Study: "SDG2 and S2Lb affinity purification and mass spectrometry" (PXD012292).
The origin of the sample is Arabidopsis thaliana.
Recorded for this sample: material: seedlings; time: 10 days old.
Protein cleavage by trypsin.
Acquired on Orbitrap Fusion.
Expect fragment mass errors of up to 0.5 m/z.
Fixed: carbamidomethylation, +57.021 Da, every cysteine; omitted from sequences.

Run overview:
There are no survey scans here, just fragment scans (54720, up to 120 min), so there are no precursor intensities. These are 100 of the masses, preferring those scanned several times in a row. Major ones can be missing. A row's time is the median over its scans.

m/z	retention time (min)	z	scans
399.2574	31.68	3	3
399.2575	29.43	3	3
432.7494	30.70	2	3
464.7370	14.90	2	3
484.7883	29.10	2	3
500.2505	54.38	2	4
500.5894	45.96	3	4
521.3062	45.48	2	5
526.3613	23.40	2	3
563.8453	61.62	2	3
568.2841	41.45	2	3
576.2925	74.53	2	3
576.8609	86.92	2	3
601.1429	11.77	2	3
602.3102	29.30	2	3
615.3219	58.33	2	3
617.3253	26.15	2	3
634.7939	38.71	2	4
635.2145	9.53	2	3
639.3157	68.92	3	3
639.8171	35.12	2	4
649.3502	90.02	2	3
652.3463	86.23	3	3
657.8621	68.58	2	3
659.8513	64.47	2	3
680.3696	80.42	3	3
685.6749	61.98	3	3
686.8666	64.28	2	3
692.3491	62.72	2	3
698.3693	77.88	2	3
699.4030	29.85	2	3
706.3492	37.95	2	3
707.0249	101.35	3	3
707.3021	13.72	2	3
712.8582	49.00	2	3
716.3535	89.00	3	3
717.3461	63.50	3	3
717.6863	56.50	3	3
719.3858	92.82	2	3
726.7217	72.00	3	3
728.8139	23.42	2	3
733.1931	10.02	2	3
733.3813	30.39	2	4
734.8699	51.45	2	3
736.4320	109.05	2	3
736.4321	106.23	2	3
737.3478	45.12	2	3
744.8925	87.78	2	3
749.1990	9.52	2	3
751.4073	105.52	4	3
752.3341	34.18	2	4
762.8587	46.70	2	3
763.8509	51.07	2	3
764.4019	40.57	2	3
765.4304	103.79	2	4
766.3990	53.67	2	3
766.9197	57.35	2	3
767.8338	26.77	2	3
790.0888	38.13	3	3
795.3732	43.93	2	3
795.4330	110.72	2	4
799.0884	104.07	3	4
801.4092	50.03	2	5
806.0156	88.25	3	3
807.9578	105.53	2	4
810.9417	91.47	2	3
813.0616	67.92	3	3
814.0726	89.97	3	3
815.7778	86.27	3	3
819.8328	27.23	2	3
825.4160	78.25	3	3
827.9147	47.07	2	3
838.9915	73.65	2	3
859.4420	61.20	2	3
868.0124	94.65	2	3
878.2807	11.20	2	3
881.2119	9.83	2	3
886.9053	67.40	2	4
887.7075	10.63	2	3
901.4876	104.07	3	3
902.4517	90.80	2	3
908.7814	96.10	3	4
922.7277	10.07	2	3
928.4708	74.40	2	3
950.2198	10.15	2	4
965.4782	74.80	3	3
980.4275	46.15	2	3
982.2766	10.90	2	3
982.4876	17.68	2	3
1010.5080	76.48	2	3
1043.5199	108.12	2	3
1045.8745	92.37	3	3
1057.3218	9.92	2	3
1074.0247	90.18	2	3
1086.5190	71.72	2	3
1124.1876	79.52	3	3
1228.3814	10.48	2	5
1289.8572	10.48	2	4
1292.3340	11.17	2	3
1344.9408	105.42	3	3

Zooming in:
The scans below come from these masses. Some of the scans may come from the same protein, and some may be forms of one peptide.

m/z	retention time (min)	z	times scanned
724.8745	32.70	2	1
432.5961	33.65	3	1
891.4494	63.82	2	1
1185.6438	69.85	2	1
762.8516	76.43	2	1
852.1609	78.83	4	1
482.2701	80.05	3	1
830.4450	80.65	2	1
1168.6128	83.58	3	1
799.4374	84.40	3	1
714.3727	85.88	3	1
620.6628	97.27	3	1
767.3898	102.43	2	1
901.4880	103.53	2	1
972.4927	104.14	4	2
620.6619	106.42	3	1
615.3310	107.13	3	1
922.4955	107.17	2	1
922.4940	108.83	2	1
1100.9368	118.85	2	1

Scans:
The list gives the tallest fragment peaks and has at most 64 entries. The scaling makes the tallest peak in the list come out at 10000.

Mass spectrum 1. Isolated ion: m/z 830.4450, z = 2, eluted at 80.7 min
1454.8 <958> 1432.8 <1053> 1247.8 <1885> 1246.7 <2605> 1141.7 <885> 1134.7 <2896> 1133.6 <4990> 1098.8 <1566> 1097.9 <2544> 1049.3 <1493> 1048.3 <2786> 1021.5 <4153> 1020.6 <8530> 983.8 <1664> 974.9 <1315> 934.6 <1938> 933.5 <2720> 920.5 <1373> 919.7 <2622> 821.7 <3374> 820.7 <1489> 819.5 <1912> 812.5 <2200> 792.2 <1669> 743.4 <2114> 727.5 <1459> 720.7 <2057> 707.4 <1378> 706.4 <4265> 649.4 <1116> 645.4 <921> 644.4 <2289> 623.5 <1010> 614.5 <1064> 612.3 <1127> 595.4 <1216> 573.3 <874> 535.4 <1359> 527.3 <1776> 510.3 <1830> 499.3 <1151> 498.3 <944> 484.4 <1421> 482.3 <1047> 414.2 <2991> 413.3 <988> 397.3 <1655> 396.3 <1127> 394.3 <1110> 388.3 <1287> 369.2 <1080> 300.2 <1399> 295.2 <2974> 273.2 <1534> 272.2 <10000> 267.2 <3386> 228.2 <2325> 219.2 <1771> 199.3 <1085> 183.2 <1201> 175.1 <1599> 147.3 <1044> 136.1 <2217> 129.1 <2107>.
Leading candidate: LNGELLSNLGNFVNR
Estimated probability: 0.99
Fragment assignments: 175.1 (y1); 228.2 (b2); 267.2 (b3-H2O); 272.2 (y2-NH3); 388.3 (y3); 396.3 (b4-H2O); 397.3 (b4-NH3); 414.2 (b4); 499.3 (a5); 510.3 (b5-NH3); 527.3 (b5); 535.4 (y4); 649.4 (y5); 706.4 (y6); 707.4 (y6 M+1); 727.5 (b7); 819.5 (y7); 821.7 (prec-H2O^2); 933.5 (y8); 934.6 (y8 M+1); 1020.6 (y9); 1021.5 (y9 M+1); 1133.6 (y10); 1134.7 (y10 M+1); 1246.7 (y11); 1247.8 (y11 M+1); 1432.8 (y13)

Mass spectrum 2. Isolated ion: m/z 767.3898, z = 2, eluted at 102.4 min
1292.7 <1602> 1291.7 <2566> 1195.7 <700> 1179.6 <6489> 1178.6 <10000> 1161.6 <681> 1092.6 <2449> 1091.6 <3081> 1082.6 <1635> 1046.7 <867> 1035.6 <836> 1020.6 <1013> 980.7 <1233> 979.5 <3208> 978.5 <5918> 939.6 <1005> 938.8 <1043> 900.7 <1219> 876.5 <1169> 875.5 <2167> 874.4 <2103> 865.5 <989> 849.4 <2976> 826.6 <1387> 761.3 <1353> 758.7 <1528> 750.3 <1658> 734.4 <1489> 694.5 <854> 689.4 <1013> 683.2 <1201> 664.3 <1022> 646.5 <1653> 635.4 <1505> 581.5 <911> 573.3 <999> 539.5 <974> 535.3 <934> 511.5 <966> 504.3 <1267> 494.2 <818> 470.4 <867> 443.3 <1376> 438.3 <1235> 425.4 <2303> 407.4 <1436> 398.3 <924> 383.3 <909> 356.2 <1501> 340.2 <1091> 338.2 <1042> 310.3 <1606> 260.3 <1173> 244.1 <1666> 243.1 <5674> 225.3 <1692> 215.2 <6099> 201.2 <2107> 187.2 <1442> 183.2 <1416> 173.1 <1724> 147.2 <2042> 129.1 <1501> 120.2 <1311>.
Leading candidate: ELISLEDVMEDLK
Estimated probability: 0.99
Fragment assignments: 129.1 (y1-H2O); 147.2 (y1); 215.2 (a2); 243.1 (b2); 260.3 (y2); 338.2 (b3-H2O); 356.2 (b3); 425.4 (b4-H2O or y7^2); 443.3 (b4); 504.3 (y4); 635.4 (y5); 646.5 (y11^2); 734.4 (y6); 758.7 (prec-H2O^2); 849.4 (y7); 978.5 (y8); 979.5 (y8 M+1); 1091.6 (y9); 1092.6 (y9 M+1); 1161.6 (y10-NH3); 1178.6 (y10); 1179.6 (y10 M+1); 1291.7 (y11); 1292.7 (y11 M+1)

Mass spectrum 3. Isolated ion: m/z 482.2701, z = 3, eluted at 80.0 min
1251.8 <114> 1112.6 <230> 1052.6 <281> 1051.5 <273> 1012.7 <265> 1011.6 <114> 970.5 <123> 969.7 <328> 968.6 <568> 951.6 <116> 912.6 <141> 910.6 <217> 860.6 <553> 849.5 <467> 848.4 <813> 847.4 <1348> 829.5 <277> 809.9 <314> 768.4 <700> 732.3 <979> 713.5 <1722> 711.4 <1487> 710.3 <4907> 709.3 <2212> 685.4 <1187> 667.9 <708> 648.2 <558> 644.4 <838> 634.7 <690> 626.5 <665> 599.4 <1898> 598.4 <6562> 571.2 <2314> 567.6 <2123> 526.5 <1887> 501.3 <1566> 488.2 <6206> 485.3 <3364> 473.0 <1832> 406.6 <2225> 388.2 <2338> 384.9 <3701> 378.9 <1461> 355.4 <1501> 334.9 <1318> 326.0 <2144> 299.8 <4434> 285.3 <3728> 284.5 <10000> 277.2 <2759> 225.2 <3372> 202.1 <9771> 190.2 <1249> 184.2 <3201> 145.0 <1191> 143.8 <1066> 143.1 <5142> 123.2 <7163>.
Leading candidate: (+26)-LHPGGPFDPLGLAK
Estimated probability: 0.85
Fragment assignments: 277.2 (b2); 299.8 (y6^2); 388.2 (y4); 473.0 (b9^2); 488.2 (b5); 501.3 (y5); 598.4 (y6); 599.4 (y6 M+1); 644.4 (y13-H2O^2); 713.5 (y7); 732.3 (b7); 829.5 (b8-H2O); 847.4 (b8); 848.4 (b8 M+1); 860.6 (y8)

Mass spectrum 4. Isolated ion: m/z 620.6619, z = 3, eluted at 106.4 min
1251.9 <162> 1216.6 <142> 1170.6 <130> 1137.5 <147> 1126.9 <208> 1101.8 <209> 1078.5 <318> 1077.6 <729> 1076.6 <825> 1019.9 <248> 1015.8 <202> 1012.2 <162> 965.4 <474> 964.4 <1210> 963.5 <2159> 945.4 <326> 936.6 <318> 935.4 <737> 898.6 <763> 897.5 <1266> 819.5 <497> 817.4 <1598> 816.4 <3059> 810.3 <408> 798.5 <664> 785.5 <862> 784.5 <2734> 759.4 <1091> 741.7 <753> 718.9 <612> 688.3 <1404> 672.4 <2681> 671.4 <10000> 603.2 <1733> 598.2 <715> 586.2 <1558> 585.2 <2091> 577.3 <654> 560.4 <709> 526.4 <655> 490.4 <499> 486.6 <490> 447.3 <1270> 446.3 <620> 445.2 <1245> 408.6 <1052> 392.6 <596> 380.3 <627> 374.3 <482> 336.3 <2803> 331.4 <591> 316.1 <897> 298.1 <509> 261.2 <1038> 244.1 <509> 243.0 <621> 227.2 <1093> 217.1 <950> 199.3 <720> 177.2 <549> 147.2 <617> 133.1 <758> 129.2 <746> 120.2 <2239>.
Leading candidate: (ac)-W(ox)AMLGAAGFIIPEALNK
Estimated probability: 0.85
Alternative assignments: (ac)-WAM(ox)LGAAGFIIPEALNK (0.05)
Fragment assignments for the leading candidate: 120.2 (imm F); 129.2 (y1-H2O); 147.2 (y1); 217.1 (a1); 261.2 (y2); 298.1 (b2-H2O); 316.1 (b2); 336.3 (y6^2); 374.3 (y3); 408.6 (b8^2); 445.2 (y4); 447.3 (b3); 560.4 (b4); 671.4 (y6); 672.4 (y6 M+1); 688.3 (b6); 759.4 (b7); 784.5 (y7); 785.5 (y7 M+1); 816.4 (b8); 817.4 (b8 M+1); 897.5 (y8); 898.6 (y8 M+1); 963.5 (b9); 964.4 (b9 M+1); 1076.6 (b10); 1101.8 (y10)

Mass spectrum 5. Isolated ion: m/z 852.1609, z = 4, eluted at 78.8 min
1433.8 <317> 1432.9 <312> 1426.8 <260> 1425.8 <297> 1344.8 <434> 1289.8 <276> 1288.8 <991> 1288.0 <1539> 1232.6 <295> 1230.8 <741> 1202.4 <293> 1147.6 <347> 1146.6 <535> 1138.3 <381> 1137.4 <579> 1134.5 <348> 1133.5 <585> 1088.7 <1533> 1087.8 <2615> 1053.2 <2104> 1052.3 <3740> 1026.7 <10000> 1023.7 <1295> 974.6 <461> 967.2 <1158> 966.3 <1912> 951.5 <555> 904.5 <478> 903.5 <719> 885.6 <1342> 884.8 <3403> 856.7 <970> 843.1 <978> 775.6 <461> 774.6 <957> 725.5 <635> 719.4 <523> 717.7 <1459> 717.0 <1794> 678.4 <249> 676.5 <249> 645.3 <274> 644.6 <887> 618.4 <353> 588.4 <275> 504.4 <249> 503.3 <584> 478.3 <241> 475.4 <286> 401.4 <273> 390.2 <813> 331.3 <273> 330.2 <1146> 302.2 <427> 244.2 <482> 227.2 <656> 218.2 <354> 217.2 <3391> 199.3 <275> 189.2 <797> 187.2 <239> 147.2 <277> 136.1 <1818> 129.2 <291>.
Leading candidate: SEIPEYLN(deam)GEVAGDYGYDPFGLGKKPENFAK
Estimated probability: 0.65
Alternative assignments: SEIPEYLNGEVAGDYGYDPFGLGKKPEN(deam)FAK (0.05)
Fragment assignments for the leading candidate: 136.1 (imm Y); 147.2 (y1); 189.2 (a2); 217.2 (b2); 302.2 (a3); 330.2 (b3); 644.6 (y17^3); 717.0 (y13^2); 719.4 (b6); 725.5 (y20^3); 774.6 (y14^2); 884.8 (y16^2); 966.3 (y17^2); 1023.7 (y18^2); 1052.3 (y19^2); 1087.8 (y20^2); 1133.5 (b10); 1134.5 (b10 M+1); 1137.4 (y21^2); 1232.6 (b11); 1288.0 (y24^2); 1425.8 (y26^2); 1432.9 (y13); 1433.8 (y13 M+1)

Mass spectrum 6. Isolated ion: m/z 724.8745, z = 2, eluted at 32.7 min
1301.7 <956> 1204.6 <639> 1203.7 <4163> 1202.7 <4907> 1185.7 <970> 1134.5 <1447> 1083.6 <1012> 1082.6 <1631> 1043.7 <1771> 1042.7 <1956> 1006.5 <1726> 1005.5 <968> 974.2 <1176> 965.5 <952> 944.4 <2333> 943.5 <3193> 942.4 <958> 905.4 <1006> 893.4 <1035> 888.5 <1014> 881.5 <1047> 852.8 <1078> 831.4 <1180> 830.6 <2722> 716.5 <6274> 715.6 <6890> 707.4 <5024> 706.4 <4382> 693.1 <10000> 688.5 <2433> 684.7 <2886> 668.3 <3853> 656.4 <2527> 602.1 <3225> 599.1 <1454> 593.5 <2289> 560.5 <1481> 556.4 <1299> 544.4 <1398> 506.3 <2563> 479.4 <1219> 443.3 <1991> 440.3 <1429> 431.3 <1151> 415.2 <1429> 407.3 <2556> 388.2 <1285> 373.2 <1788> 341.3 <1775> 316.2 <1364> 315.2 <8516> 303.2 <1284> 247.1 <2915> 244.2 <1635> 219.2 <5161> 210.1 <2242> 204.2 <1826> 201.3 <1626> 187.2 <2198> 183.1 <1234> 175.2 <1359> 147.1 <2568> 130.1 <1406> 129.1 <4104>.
Leading candidate: M(ox)VCVLCNLKPAK
Estimated probability: 0.99
Fragment assignments: 129.1 (y1-H2O); 147.1 (y1); 219.2 (a2); 247.1 (b2); 315.2 (y3); 407.3 (b3); 443.3 (y4); 506.3 (b4); 556.4 (y5); 602.1 (y10^2); 715.6 (prec-H2O^2); 830.6 (y7); 831.4 (y7 M+1); 893.4 (b7); 943.5 (y8); 944.4 (y8 M+1); 1006.5 (b8); 1042.7 (y9); 1134.5 (b9); 1185.7 (y10-NH3); 1202.7 (y10); 1203.7 (y10 M+1); 1301.7 (y11)

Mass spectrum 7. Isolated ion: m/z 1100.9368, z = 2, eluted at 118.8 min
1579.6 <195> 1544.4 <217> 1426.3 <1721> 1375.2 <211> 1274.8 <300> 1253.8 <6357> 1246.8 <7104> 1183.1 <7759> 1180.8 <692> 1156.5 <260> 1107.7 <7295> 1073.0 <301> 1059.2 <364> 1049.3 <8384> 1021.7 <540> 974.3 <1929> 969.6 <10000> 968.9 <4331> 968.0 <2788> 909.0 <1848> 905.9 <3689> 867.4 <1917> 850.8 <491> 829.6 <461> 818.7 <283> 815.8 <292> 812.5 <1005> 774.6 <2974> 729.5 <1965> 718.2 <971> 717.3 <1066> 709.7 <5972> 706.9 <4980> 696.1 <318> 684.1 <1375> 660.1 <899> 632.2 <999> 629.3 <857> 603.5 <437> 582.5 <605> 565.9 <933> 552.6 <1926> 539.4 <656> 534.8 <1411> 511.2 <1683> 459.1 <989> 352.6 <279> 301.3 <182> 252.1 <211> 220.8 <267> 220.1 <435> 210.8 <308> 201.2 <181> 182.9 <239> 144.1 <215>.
Leading candidate: no confident match

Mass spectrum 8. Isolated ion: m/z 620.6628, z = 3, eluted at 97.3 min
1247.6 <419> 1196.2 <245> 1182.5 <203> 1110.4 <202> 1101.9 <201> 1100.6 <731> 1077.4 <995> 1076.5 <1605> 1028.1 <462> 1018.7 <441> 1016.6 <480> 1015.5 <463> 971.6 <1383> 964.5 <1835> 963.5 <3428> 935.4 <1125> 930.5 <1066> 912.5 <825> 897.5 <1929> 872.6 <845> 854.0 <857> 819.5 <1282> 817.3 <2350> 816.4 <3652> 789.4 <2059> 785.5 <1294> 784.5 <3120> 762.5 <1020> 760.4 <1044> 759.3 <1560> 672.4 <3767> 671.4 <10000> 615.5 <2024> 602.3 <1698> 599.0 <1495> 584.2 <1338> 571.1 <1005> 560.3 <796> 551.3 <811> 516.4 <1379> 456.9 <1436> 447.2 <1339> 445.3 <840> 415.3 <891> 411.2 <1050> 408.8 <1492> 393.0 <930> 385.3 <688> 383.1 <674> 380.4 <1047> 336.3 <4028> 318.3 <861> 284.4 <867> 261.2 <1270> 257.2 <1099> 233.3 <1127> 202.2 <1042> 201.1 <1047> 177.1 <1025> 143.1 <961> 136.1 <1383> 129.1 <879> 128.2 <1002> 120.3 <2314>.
The same precursor as scan 4, but 9 min earlier. A modification may sit on another residue here, which would move the fragments between the two sites. Shared peaks include scan 4's b9, b10, y2, y4, y6, y6^2, y7 and y8.
Leading candidate: (ac)-WAM(ox)LGAAGFIIPEALNK
Estimated probability: 0.60
Alternative assignments: (ac)-W(ox)AMLGAAGFIIPEALNK (0.30)
Fragment assignments for the leading candidate: 201.1 (a1); 261.2 (y2); 336.3 (y6^2); 393.0 (y7^2); 408.8 (b8^2); 445.3 (y4); 447.2 (b3); 551.3 (y10^2); 560.3 (b4); 671.4 (y6); 672.4 (y6 M+1); 759.3 (b7); 784.5 (y7); 785.5 (y7 M+1); 816.4 (b8 or y16^2); 897.5 (y8); 963.5 (b9); 964.5 (b9 M+1); 1076.5 (b10); 1077.4 (b10 M+1)

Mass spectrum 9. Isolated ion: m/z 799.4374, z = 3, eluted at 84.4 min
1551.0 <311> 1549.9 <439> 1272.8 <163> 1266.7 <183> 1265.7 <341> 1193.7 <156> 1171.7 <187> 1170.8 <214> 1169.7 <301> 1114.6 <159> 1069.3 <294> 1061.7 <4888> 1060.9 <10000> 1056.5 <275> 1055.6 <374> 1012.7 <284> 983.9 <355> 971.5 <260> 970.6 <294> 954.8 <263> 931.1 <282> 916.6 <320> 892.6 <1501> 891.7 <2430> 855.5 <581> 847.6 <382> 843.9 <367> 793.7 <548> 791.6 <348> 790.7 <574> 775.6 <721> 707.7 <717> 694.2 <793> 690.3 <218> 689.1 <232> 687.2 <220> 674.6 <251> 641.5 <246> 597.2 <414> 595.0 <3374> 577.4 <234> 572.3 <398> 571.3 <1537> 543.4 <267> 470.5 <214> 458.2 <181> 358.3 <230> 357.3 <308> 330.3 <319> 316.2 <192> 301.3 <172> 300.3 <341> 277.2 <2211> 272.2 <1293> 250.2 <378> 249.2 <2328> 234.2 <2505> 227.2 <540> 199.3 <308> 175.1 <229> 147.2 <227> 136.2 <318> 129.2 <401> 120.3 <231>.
Relative to scan 3, this peptide measures about 951.50 Da heavier. Recurring here: that scan's b2 and b8. Moved by the same mass, divided by the ion's charge: scan 3's y6 to 1549.9 (y15 here), y6^2 to 775.6 (y15^2 here).
Leading candidate: (+26)-LHPGGPFDPLGLAKDPEQGALLK
Estimated probability: 0.85
Fragment assignments: 120.3 (imm F); 129.2 (y1-H2O); 147.2 (y1); 249.2 (a2); 277.2 (b2); 775.6 (y15^2); 793.7 (prec-H2O^3); 847.6 (b8); 855.5 (y8); 970.6 (y9); 983.9 (y19^2); 1060.9 (y21^2); 1069.3 (b21^2); 1114.6 (b11); 1169.7 (y11); 1170.8 (y11 M+1); 1549.9 (y15); 1551.0 (y15 M+1)

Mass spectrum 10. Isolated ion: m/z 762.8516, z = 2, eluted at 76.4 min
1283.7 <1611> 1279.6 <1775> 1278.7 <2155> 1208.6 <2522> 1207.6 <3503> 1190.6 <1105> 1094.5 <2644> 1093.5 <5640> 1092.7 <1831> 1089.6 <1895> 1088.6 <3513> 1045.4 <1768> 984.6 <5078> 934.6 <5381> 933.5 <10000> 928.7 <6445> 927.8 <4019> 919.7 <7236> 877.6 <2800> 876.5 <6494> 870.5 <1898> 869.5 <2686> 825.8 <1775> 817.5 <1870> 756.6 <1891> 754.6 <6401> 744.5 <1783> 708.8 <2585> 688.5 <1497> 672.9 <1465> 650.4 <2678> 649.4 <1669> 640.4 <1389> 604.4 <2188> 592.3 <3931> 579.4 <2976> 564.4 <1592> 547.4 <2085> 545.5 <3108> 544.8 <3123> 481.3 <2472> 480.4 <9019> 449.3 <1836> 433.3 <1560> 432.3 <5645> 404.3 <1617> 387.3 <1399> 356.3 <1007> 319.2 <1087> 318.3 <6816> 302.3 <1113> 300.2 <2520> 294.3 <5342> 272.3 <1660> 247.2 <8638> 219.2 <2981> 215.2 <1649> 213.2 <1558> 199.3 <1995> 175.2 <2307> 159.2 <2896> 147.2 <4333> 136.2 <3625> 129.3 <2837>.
Leading candidate: (+26)-YGANCGPEAVWFK
Estimated probability: 0.85
Fragment assignments: 129.3 (y1-H2O); 136.2 (imm Y); 147.2 (y1); 159.2 (imm W); 219.2 (a2); 247.2 (b2); 294.3 (y2); 300.2 (b3-H2O); 318.3 (b3); 404.3 (a4); 432.3 (b4); 433.3 (b4 M+1); 480.4 (y3); 481.3 (y3 M+1); 547.4 (y9^2); 564.4 (a5); 579.4 (y4); 592.3 (b5); 604.4 (y10^2); 649.4 (b6); 650.4 (y5); 876.5 (y7); 877.6 (y7 M+1); 933.5 (y8); 934.6 (y8 M+1); 1045.4 (b10); 1093.5 (y9); 1094.5 (y9 M+1); 1190.6 (y10-NH3); 1207.6 (y10); 1208.6 (y10 M+1); 1278.7 (y11); 1279.6 (y11 M+1)

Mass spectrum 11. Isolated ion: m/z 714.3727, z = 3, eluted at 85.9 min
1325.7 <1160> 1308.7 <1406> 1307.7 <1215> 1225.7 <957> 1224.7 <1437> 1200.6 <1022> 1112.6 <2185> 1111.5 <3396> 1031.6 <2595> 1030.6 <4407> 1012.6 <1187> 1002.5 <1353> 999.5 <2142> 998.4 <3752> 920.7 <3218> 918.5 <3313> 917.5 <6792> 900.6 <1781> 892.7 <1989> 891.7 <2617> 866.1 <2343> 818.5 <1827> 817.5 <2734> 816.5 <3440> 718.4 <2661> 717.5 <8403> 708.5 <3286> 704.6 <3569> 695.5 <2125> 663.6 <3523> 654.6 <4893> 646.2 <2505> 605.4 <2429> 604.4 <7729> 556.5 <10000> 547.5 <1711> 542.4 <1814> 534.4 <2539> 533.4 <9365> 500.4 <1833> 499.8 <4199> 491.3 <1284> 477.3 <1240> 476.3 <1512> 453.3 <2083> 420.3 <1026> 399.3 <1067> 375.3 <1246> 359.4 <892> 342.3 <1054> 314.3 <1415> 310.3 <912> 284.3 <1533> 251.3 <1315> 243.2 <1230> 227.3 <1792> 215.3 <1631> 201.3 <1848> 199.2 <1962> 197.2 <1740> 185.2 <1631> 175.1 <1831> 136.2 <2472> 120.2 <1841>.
Leading candidate: HLSDP(ox)FGNNLLTVIAGTAER
Estimated probability: 0.70
Fragment assignments: 120.2 (imm F); 175.1 (y1); 227.3 (b4^2); 251.3 (b2); 310.3 (a3); 359.4 (y7^2); 375.3 (y3); 453.3 (b4); 476.3 (y4); 499.8 (b9^2); 533.4 (y5); 534.4 (y5 M+1); 547.5 (b10-H2O^2); 556.5 (b10^2); 604.4 (y6); 605.4 (y6 M+1); 654.6 (b12-H2O^2); 663.6 (b12^2); 708.5 (prec-H2O^3); 717.5 (y7); 718.4 (y7 M+1); 816.5 (y8); 917.5 (y9); 918.5 (y9 M+1); 998.4 (b9); 999.5 (b9 M+1); 1002.5 (y19^2); 1012.6 (y10-H2O); 1030.6 (y10); 1031.6 (y10 M+1); 1111.5 (b10); 1112.6 (b10 M+1); 1224.7 (b11); 1225.7 (b11 M+1); 1308.7 (b12-NH3); 1325.7 (b12)

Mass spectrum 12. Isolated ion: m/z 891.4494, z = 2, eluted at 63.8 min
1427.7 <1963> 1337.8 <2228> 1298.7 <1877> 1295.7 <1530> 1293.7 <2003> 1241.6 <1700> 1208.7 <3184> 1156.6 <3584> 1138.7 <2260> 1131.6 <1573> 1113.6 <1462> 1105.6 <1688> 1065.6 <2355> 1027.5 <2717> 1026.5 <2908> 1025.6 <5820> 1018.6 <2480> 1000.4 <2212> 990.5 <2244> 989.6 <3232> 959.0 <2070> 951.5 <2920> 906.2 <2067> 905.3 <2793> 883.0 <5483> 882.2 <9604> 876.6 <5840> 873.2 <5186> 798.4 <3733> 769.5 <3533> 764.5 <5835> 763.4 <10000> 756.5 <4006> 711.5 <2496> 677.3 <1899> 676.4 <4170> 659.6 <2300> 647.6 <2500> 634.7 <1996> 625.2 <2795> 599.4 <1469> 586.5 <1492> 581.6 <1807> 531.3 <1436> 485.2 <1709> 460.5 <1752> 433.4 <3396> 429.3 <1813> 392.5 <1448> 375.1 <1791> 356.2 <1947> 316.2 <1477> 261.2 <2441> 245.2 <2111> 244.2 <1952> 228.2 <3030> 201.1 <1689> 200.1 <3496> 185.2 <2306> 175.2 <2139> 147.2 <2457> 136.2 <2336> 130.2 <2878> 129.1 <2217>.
Leading candidate: GLFGIHMPGYYNAVNK as its M+1 isotope
Estimated probability: 0.75
Fragment assignments: 129.1 (y1-H2O); 130.2 (y1-NH3); 136.2 (imm Y); 147.2 (y1); 244.2 (y2-NH3); 261.2 (y2); 375.1 (b4); 460.5 (a5); 625.2 (b6); 647.6 (y11^2); 711.5 (b13^2); 756.5 (b7); 882.2 (prec-H2O^2); 1025.6 (y9); 1026.5 (y9 M+1); 1156.6 (y10); 1293.7 (y11)

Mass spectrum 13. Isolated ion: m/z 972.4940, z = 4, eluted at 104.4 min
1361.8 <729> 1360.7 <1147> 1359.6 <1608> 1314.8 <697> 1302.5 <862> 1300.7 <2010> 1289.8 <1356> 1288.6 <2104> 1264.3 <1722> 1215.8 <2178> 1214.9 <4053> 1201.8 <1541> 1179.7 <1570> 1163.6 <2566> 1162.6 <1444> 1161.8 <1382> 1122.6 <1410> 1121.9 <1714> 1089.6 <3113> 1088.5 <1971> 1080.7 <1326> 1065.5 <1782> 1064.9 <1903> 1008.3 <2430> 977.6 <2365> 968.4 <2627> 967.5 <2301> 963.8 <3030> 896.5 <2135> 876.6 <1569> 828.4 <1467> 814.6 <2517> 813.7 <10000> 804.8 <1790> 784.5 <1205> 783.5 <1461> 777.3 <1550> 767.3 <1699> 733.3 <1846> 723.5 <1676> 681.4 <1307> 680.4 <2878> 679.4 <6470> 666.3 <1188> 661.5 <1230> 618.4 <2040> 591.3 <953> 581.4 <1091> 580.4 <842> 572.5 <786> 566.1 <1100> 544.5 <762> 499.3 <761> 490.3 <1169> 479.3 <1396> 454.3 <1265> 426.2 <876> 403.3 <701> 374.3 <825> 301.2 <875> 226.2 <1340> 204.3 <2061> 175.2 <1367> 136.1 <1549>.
Leading candidate: RIFLPDGLLDRSEIPEYLNGEVAGDYGYDPFGLGK as its M+1 isotope
Estimated probability: 0.80
Alternative assignments: RIFLPDGLLDRSEIPEYLN(deam)GEVAGDYGYDPFGLGK (0.05)
Fragment assignments for the leading candidate: 136.1 (imm Y); 204.3 (y2); 374.3 (y4); 618.4 (y6); 733.3 (y7); 767.3 (b20^3); 813.7 (b14^2); 896.5 (y8); 1008.3 (b17^2); 1064.9 (b18^2); 1121.9 (b19^2); 1214.9 (b21^2); 1264.3 (b22^2); 1288.6 (y12); 1359.6 (y13); 1360.7 (y13 M+1)

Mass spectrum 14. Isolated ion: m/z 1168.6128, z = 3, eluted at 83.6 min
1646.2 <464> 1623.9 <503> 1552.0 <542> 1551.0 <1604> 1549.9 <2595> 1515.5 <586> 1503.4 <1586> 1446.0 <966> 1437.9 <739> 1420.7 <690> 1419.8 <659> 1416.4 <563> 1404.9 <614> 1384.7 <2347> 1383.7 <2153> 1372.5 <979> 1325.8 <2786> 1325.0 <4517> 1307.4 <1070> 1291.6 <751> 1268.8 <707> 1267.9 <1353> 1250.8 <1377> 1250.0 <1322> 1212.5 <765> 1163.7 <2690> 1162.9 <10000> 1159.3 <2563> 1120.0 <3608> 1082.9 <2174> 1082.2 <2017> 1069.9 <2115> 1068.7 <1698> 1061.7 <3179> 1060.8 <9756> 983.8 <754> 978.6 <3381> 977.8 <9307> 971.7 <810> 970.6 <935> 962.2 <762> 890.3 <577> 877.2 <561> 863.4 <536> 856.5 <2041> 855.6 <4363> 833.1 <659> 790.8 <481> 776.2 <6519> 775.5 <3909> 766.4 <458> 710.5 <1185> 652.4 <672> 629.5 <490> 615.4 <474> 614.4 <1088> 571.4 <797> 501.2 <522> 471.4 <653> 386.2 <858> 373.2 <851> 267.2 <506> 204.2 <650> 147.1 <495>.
Leading candidate: ITNGLDFEDKLHPGGPFDPLGLAKDPEQGALLK as its M+1 isotope
Estimated probability: 0.85
Fragment assignments: 147.1 (y1); 373.2 (y3); 386.2 (b4); 471.4 (a5); 501.2 (y5); 614.4 (b6); 615.4 (b6 M+1); 629.5 (y6); 775.5 (y15^2); 790.8 (y23^3); 833.1 (y16^2); 855.6 (y8); 856.5 (y8 M+1); 890.3 (b8); 970.6 (y9); 977.8 (b18^2); 983.8 (y19^2); 1060.8 (y21^2); 1082.9 (b20^2); 1120.0 (b32^3); 1250.0 (y24^2); 1307.4 (y25^2); 1325.0 (b25^2); 1383.7 (b12); 1437.9 (b27^2); 1549.9 (y15); 1551.0 (y15 M+1)

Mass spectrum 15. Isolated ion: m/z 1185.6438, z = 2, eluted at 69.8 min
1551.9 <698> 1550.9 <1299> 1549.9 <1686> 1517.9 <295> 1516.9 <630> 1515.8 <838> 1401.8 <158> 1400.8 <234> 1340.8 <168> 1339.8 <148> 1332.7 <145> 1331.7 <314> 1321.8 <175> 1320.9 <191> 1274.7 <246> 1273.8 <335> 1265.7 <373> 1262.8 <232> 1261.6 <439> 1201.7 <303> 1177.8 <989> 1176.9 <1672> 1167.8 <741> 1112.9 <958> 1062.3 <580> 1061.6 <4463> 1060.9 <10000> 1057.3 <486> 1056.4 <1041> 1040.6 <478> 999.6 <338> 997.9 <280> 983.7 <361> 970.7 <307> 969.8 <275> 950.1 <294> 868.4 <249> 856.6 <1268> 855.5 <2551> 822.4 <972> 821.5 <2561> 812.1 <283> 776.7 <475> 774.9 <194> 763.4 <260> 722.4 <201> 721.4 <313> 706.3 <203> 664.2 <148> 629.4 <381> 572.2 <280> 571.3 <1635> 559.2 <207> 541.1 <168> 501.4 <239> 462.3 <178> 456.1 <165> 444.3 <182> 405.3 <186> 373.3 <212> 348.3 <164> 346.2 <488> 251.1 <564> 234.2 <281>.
Compared with scan 9, the neutral mass is about 26.02 Da lighter. The peaks in common include scan 9's y8, y9, y15, y19^2 and y21^2. Shifted by that mass, divided by the ion's charge: that scan's b2 to 251.1, b8 to 821.5, b21^2 to 1056.4.
Leading candidate: LHPGGPFDPLGLAKDPEQGALLK
Estimated probability: 0.99
Fragment assignments: 234.2 (b2-NH3); 251.1 (b2); 373.3 (y3); 405.3 (b4); 462.3 (b5); 501.4 (y5); 559.2 (b6); 629.4 (y6); 706.3 (b7); 821.5 (b8); 822.4 (b8 M+1); 855.5 (y8); 856.6 (y8 M+1); 970.7 (y9); 983.7 (y19^2); 1056.4 (b21^2); 1060.9 (y21^2); 1112.9 (b22^2); 1176.9 (prec-H2O^2); 1201.7 (b12); 1265.7 (y12-NH3); 1339.8 (y13); 1400.8 (b14); 1401.8 (b14 M+1); 1515.8 (b15); 1516.9 (b15 M+1); 1549.9 (y15); 1550.9 (y15 M+1)

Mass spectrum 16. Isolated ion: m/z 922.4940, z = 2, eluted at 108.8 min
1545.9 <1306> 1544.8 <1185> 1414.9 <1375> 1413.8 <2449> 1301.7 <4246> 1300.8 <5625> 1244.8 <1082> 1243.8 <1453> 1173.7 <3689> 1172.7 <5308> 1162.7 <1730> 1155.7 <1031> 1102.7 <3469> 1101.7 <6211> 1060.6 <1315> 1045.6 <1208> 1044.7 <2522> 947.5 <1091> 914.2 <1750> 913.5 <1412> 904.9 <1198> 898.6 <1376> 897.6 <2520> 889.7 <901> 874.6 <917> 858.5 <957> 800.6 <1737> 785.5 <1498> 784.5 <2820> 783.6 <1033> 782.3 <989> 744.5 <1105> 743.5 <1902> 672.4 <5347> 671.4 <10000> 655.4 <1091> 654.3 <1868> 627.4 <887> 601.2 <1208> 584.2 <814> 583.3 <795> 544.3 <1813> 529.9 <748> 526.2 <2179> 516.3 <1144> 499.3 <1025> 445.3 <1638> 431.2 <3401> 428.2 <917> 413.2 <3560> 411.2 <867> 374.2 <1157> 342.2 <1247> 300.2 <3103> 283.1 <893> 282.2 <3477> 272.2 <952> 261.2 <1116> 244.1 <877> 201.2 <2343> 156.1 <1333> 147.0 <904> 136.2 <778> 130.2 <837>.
Against scan 4, this peptide measures about 15.99 Da lighter. Recurring here: that scan's y1, y2, y3, y4, y6, y7, y8 and y10. Shifted by that mass: that scan's b2 to 300.2, b3 to 431.2, b4 to 544.3, b7 to 743.5, b9 to 947.5.
Leading candidate: (ac)-WAMLGAAGFIIPEALNK
Estimated probability: 0.70
Fragment assignments: 130.2 (y1-NH3); 147.0 (y1); 201.2 (a1); 244.1 (y2-NH3); 261.2 (y2); 272.2 (a2); 282.2 (b2-H2O); 300.2 (b2); 374.2 (y3); 413.2 (b3-H2O); 431.2 (b3); 445.3 (y4); 516.3 (a4); 526.2 (b4-H2O); 544.3 (b4); 583.3 (b5-H2O); 601.2 (b5); 654.3 (b6-H2O); 671.4 (y6); 743.5 (b7); 744.5 (b7 M+1); 782.3 (b8-H2O); 784.5 (y7); 785.5 (y7 M+1); 897.6 (y8); 898.6 (y8 M+1); 913.5 (prec-H2O^2); 947.5 (b9); 1044.7 (y9); 1045.6 (y9 M+1); 1060.6 (b10); 1101.7 (y10); 1102.7 (y10 M+1); 1155.7 (b11-H2O or y11-NH3); 1172.7 (y11); 1243.8 (y12); 1244.8 (y12 M+1); 1300.8 (y13); 1301.7 (y13 M+1); 1413.8 (y14); 1414.9 (y14 M+1); 1544.8 (y15); 1545.9 (y15 M+1)

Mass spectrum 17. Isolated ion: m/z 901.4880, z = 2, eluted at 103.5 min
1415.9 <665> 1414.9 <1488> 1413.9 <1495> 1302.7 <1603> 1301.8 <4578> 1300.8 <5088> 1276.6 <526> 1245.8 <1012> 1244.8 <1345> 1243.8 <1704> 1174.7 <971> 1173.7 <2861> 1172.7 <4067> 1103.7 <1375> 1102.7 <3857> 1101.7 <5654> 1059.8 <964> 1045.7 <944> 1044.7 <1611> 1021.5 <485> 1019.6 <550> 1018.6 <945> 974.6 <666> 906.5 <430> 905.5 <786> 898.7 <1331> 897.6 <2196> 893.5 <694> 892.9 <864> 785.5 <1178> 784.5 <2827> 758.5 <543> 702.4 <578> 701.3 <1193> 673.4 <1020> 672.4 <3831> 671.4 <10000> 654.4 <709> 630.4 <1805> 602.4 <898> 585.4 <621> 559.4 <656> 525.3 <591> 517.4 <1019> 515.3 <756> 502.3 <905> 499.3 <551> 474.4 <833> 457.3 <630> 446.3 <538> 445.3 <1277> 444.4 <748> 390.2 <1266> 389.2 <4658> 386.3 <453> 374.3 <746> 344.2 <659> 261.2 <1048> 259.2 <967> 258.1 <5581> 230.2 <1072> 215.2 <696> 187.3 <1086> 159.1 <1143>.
Relative to scan 4, this peptide measures about 58.00 Da lighter. The peaks in common include scan 4's y2, y3, y4, y6, y7, y8 and y10. Shifted by that mass: that scan's b2 to 258.1, b3 to 389.2, b4 to 502.3, b6 to 630.4, b7 to 701.3.
Leading candidate: WAMLGAAGFIIPEALNK
Estimated probability: 0.99
Fragment assignments: 230.2 (a2); 258.1 (b2); 261.2 (y2); 374.3 (y3); 389.2 (b3); 390.2 (b3 M+1); 445.3 (y4); 474.4 (a4); 502.3 (b4); 559.4 (b5); 602.4 (a6); 630.4 (b6); 654.4 (y6-NH3); 671.4 (y6); 672.4 (y6 M+1); 701.3 (b7); 702.4 (b7 M+1); 758.5 (b8); 784.5 (y7); 785.5 (y7 M+1); 892.9 (prec-H2O^2); 897.6 (y8); 898.7 (y8 M+1); 905.5 (b9); 906.5 (b9 M+1); 1018.6 (b10); 1019.6 (b10 M+1); 1044.7 (y9); 1045.7 (y9 M+1); 1101.7 (y10); 1102.7 (y10 M+1); 1172.7 (y11); 1173.7 (y11 M+1); 1243.8 (y12); 1244.8 (y12 M+1); 1300.8 (y13); 1301.8 (y13 M+1); 1413.9 (y14); 1414.9 (y14 M+1)

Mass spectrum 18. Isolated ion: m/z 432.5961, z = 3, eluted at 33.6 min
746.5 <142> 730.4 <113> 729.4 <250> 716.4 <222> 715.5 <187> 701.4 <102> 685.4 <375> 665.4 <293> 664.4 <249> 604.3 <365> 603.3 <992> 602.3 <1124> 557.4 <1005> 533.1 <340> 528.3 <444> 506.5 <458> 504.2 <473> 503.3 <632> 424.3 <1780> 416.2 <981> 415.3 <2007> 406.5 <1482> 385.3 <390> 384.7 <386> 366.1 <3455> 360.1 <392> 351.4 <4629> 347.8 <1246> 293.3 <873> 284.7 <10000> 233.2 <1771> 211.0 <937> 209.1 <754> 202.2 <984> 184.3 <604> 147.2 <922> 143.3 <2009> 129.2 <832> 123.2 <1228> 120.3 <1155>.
Leading candidate: unidentified

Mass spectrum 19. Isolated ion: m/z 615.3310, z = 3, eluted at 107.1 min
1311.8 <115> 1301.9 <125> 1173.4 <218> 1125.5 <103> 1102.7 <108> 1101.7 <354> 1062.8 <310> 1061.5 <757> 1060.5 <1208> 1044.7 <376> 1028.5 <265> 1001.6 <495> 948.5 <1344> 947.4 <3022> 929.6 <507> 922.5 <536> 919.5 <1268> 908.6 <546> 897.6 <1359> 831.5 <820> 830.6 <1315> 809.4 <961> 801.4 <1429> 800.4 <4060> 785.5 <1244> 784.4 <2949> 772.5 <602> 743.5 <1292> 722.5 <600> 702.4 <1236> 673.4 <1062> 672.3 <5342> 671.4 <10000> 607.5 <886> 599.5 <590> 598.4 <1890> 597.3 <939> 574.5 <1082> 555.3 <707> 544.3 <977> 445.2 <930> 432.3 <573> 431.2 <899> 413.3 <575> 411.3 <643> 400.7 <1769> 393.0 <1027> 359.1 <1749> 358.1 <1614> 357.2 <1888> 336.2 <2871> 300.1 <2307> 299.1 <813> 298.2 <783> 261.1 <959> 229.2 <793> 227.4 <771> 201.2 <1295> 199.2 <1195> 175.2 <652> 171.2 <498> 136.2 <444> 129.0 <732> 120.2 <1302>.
Against scan 4, this peptide measures about 15.99 Da lighter. Recurring here: scan 4's y2, y4, y6, y6^2, y7, y8 and y10. Moved by the same mass, divided by the ion's charge: scan 4's b2 to 300.1, b3 to 431.2, b4 to 544.3, b8 to 800.4, b8^2 to 400.7.
Leading candidate: (ac)-WAMLGAAGFIIPEALNK
Estimated probability: 0.90
Fragment assignments: 120.2 (imm F); 201.2 (a1); 229.2 (b1); 261.1 (y2); 300.1 (b2); 336.2 (y6^2); 357.2 (y3-NH3); 393.0 (y7^2); 400.7 (b8^2); 413.3 (b3-H2O); 431.2 (b3); 445.2 (y4); 544.3 (b4); 574.5 (y5); 671.4 (y6); 784.4 (y7); 785.5 (y7 M+1); 800.4 (b8); 801.4 (b8 M+1); 897.6 (y8); 947.4 (b9); 948.5 (b9 M+1); 1044.7 (y9); 1060.5 (b10); 1061.5 (b10 M+1); 1101.7 (y10); 1102.7 (y10 M+1)

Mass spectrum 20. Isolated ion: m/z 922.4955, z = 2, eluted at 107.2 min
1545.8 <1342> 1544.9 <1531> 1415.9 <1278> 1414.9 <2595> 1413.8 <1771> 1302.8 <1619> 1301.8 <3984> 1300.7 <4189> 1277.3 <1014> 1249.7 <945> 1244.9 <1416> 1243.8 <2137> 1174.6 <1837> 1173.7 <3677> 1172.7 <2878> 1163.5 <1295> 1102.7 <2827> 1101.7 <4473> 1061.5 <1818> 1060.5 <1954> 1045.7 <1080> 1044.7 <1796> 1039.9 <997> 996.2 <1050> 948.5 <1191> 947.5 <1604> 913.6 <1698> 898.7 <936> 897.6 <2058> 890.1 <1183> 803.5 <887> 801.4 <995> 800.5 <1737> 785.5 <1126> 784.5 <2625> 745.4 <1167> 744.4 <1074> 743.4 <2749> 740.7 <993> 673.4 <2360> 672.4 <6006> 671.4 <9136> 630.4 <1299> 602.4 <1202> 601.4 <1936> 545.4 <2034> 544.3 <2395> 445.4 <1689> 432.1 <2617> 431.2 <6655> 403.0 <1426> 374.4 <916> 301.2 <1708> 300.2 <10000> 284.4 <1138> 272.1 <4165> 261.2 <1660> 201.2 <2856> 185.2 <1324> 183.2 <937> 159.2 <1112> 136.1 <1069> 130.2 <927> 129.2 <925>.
Same neutral mass as scan 19, at another charge and at about the same time. Shared peaks include scan 19's b10, y2, y4, y6, y7, y8, y9 and y10.
Leading candidate: (ac)-WAMLGAAGFIIPEALNK
Estimated probability: 0.90
Fragment assignments: 129.2 (y1-H2O); 130.2 (y1-NH3); 159.2 (imm W); 201.2 (a1); 261.2 (y2); 272.1 (a2); 300.2 (b2); 374.4 (y3); 431.2 (b3); 432.1 (b3 M+1); 445.4 (y4); 544.3 (b4); 601.4 (b5); 671.4 (y6); 743.4 (b7); 744.4 (b7 M+1); 784.5 (y7); 785.5 (y7 M+1); 800.5 (b8); 801.4 (b8 M+1); 897.6 (y8); 898.7 (y8 M+1); 913.6 (prec-H2O^2); 947.5 (b9); 948.5 (b9 M+1); 1044.7 (y9); 1045.7 (y9 M+1); 1060.5 (b10); 1101.7 (y10); 1102.7 (y10 M+1); 1172.7 (y11); 1173.7 (b11); 1174.6 (b11 M+1); 1243.8 (y12); 1244.9 (y12 M+1); 1300.7 (y13); 1301.8 (y13 M+1); 1413.8 (y14); 1544.9 (y15); 1545.8 (y15 M+1)

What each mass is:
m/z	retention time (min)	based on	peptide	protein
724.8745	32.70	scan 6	M(ox)VCVLCNLKPAK	At4g13780
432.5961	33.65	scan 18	unlabelled	-
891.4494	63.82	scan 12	GLFGIHMPGYYNAVNK as its M+1 isotope (uncertain)	BGLC1, if the peptide is right
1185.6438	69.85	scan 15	LHPGGPFDPLGLAKDPEQGALLK	LHCB5
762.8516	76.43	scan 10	(+26)-YGANCGPEAVWFK	LHCB5
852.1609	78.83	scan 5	SEIPEYLN(deam)GEVAGDYGYDPFGLGKKPENFAK (uncertain)	LHCB5, if the peptide is right
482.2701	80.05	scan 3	(+26)-LHPGGPFDPLGLAK	LHCB5
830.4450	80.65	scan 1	LNGELLSNLGNFVNR	At4g13780
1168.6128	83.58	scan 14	ITNGLDFEDKLHPGGPFDPLGLAKDPEQGALLK as its M+1 isotope	LHCB5
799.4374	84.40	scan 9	(+26)-LHPGGPFDPLGLAKDPEQGALLK	LHCB5
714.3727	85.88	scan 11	HLSDP(ox)FGNNLLTVIAGTAER (uncertain)	LHCB5, if the peptide is right
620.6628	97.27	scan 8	(ac)-WAM(ox)LGAAGFIIPEALNK (site uncertain)	LHCB5
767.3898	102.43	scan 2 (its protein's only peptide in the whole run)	ELISLEDVMEDLK	GPN-loop GTPase 3 (A0A5S9XS00) (rests on one peptide)
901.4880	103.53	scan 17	WAMLGAAGFIIPEALNK	LHCB5
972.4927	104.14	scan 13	RIFLPDGLLDRSEIPEYLNGEVAGDYGYDPFGLGK as its M+1 isotope (uncertain)	LHCB5
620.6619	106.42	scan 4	(ac)-W(ox)AMLGAAGFIIPEALNK (site uncertain)	LHCB5
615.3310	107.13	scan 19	(ac)-WAMLGAAGFIIPEALNK	LHCB5
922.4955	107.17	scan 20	(ac)-WAMLGAAGFIIPEALNK	LHCB5
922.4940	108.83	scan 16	(ac)-WAMLGAAGFIIPEALNK (uncertain)	LHCB5, if the peptide is right
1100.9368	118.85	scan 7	unlabelled	-

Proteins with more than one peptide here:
- Scans 1 and 6: 2 peptides of Methionine--tRNA ligase, cytoplasmic (At4g13780, Q9SVN5). These scans cover residues 397-411 and 690-701 of its 797 residues.
- Scans 3, 4, 8, 9, 10, 13, 14, 15, 17, 19 and 20: 6 peptides of Chlorophyll a-b binding protein CP26, chloroplastic (LHCB5, Q9XF89). These scans cover residues 68-102, 120-149 and 190-222 of its 280 residues. Scans 5, 11 and 16 may belong here too.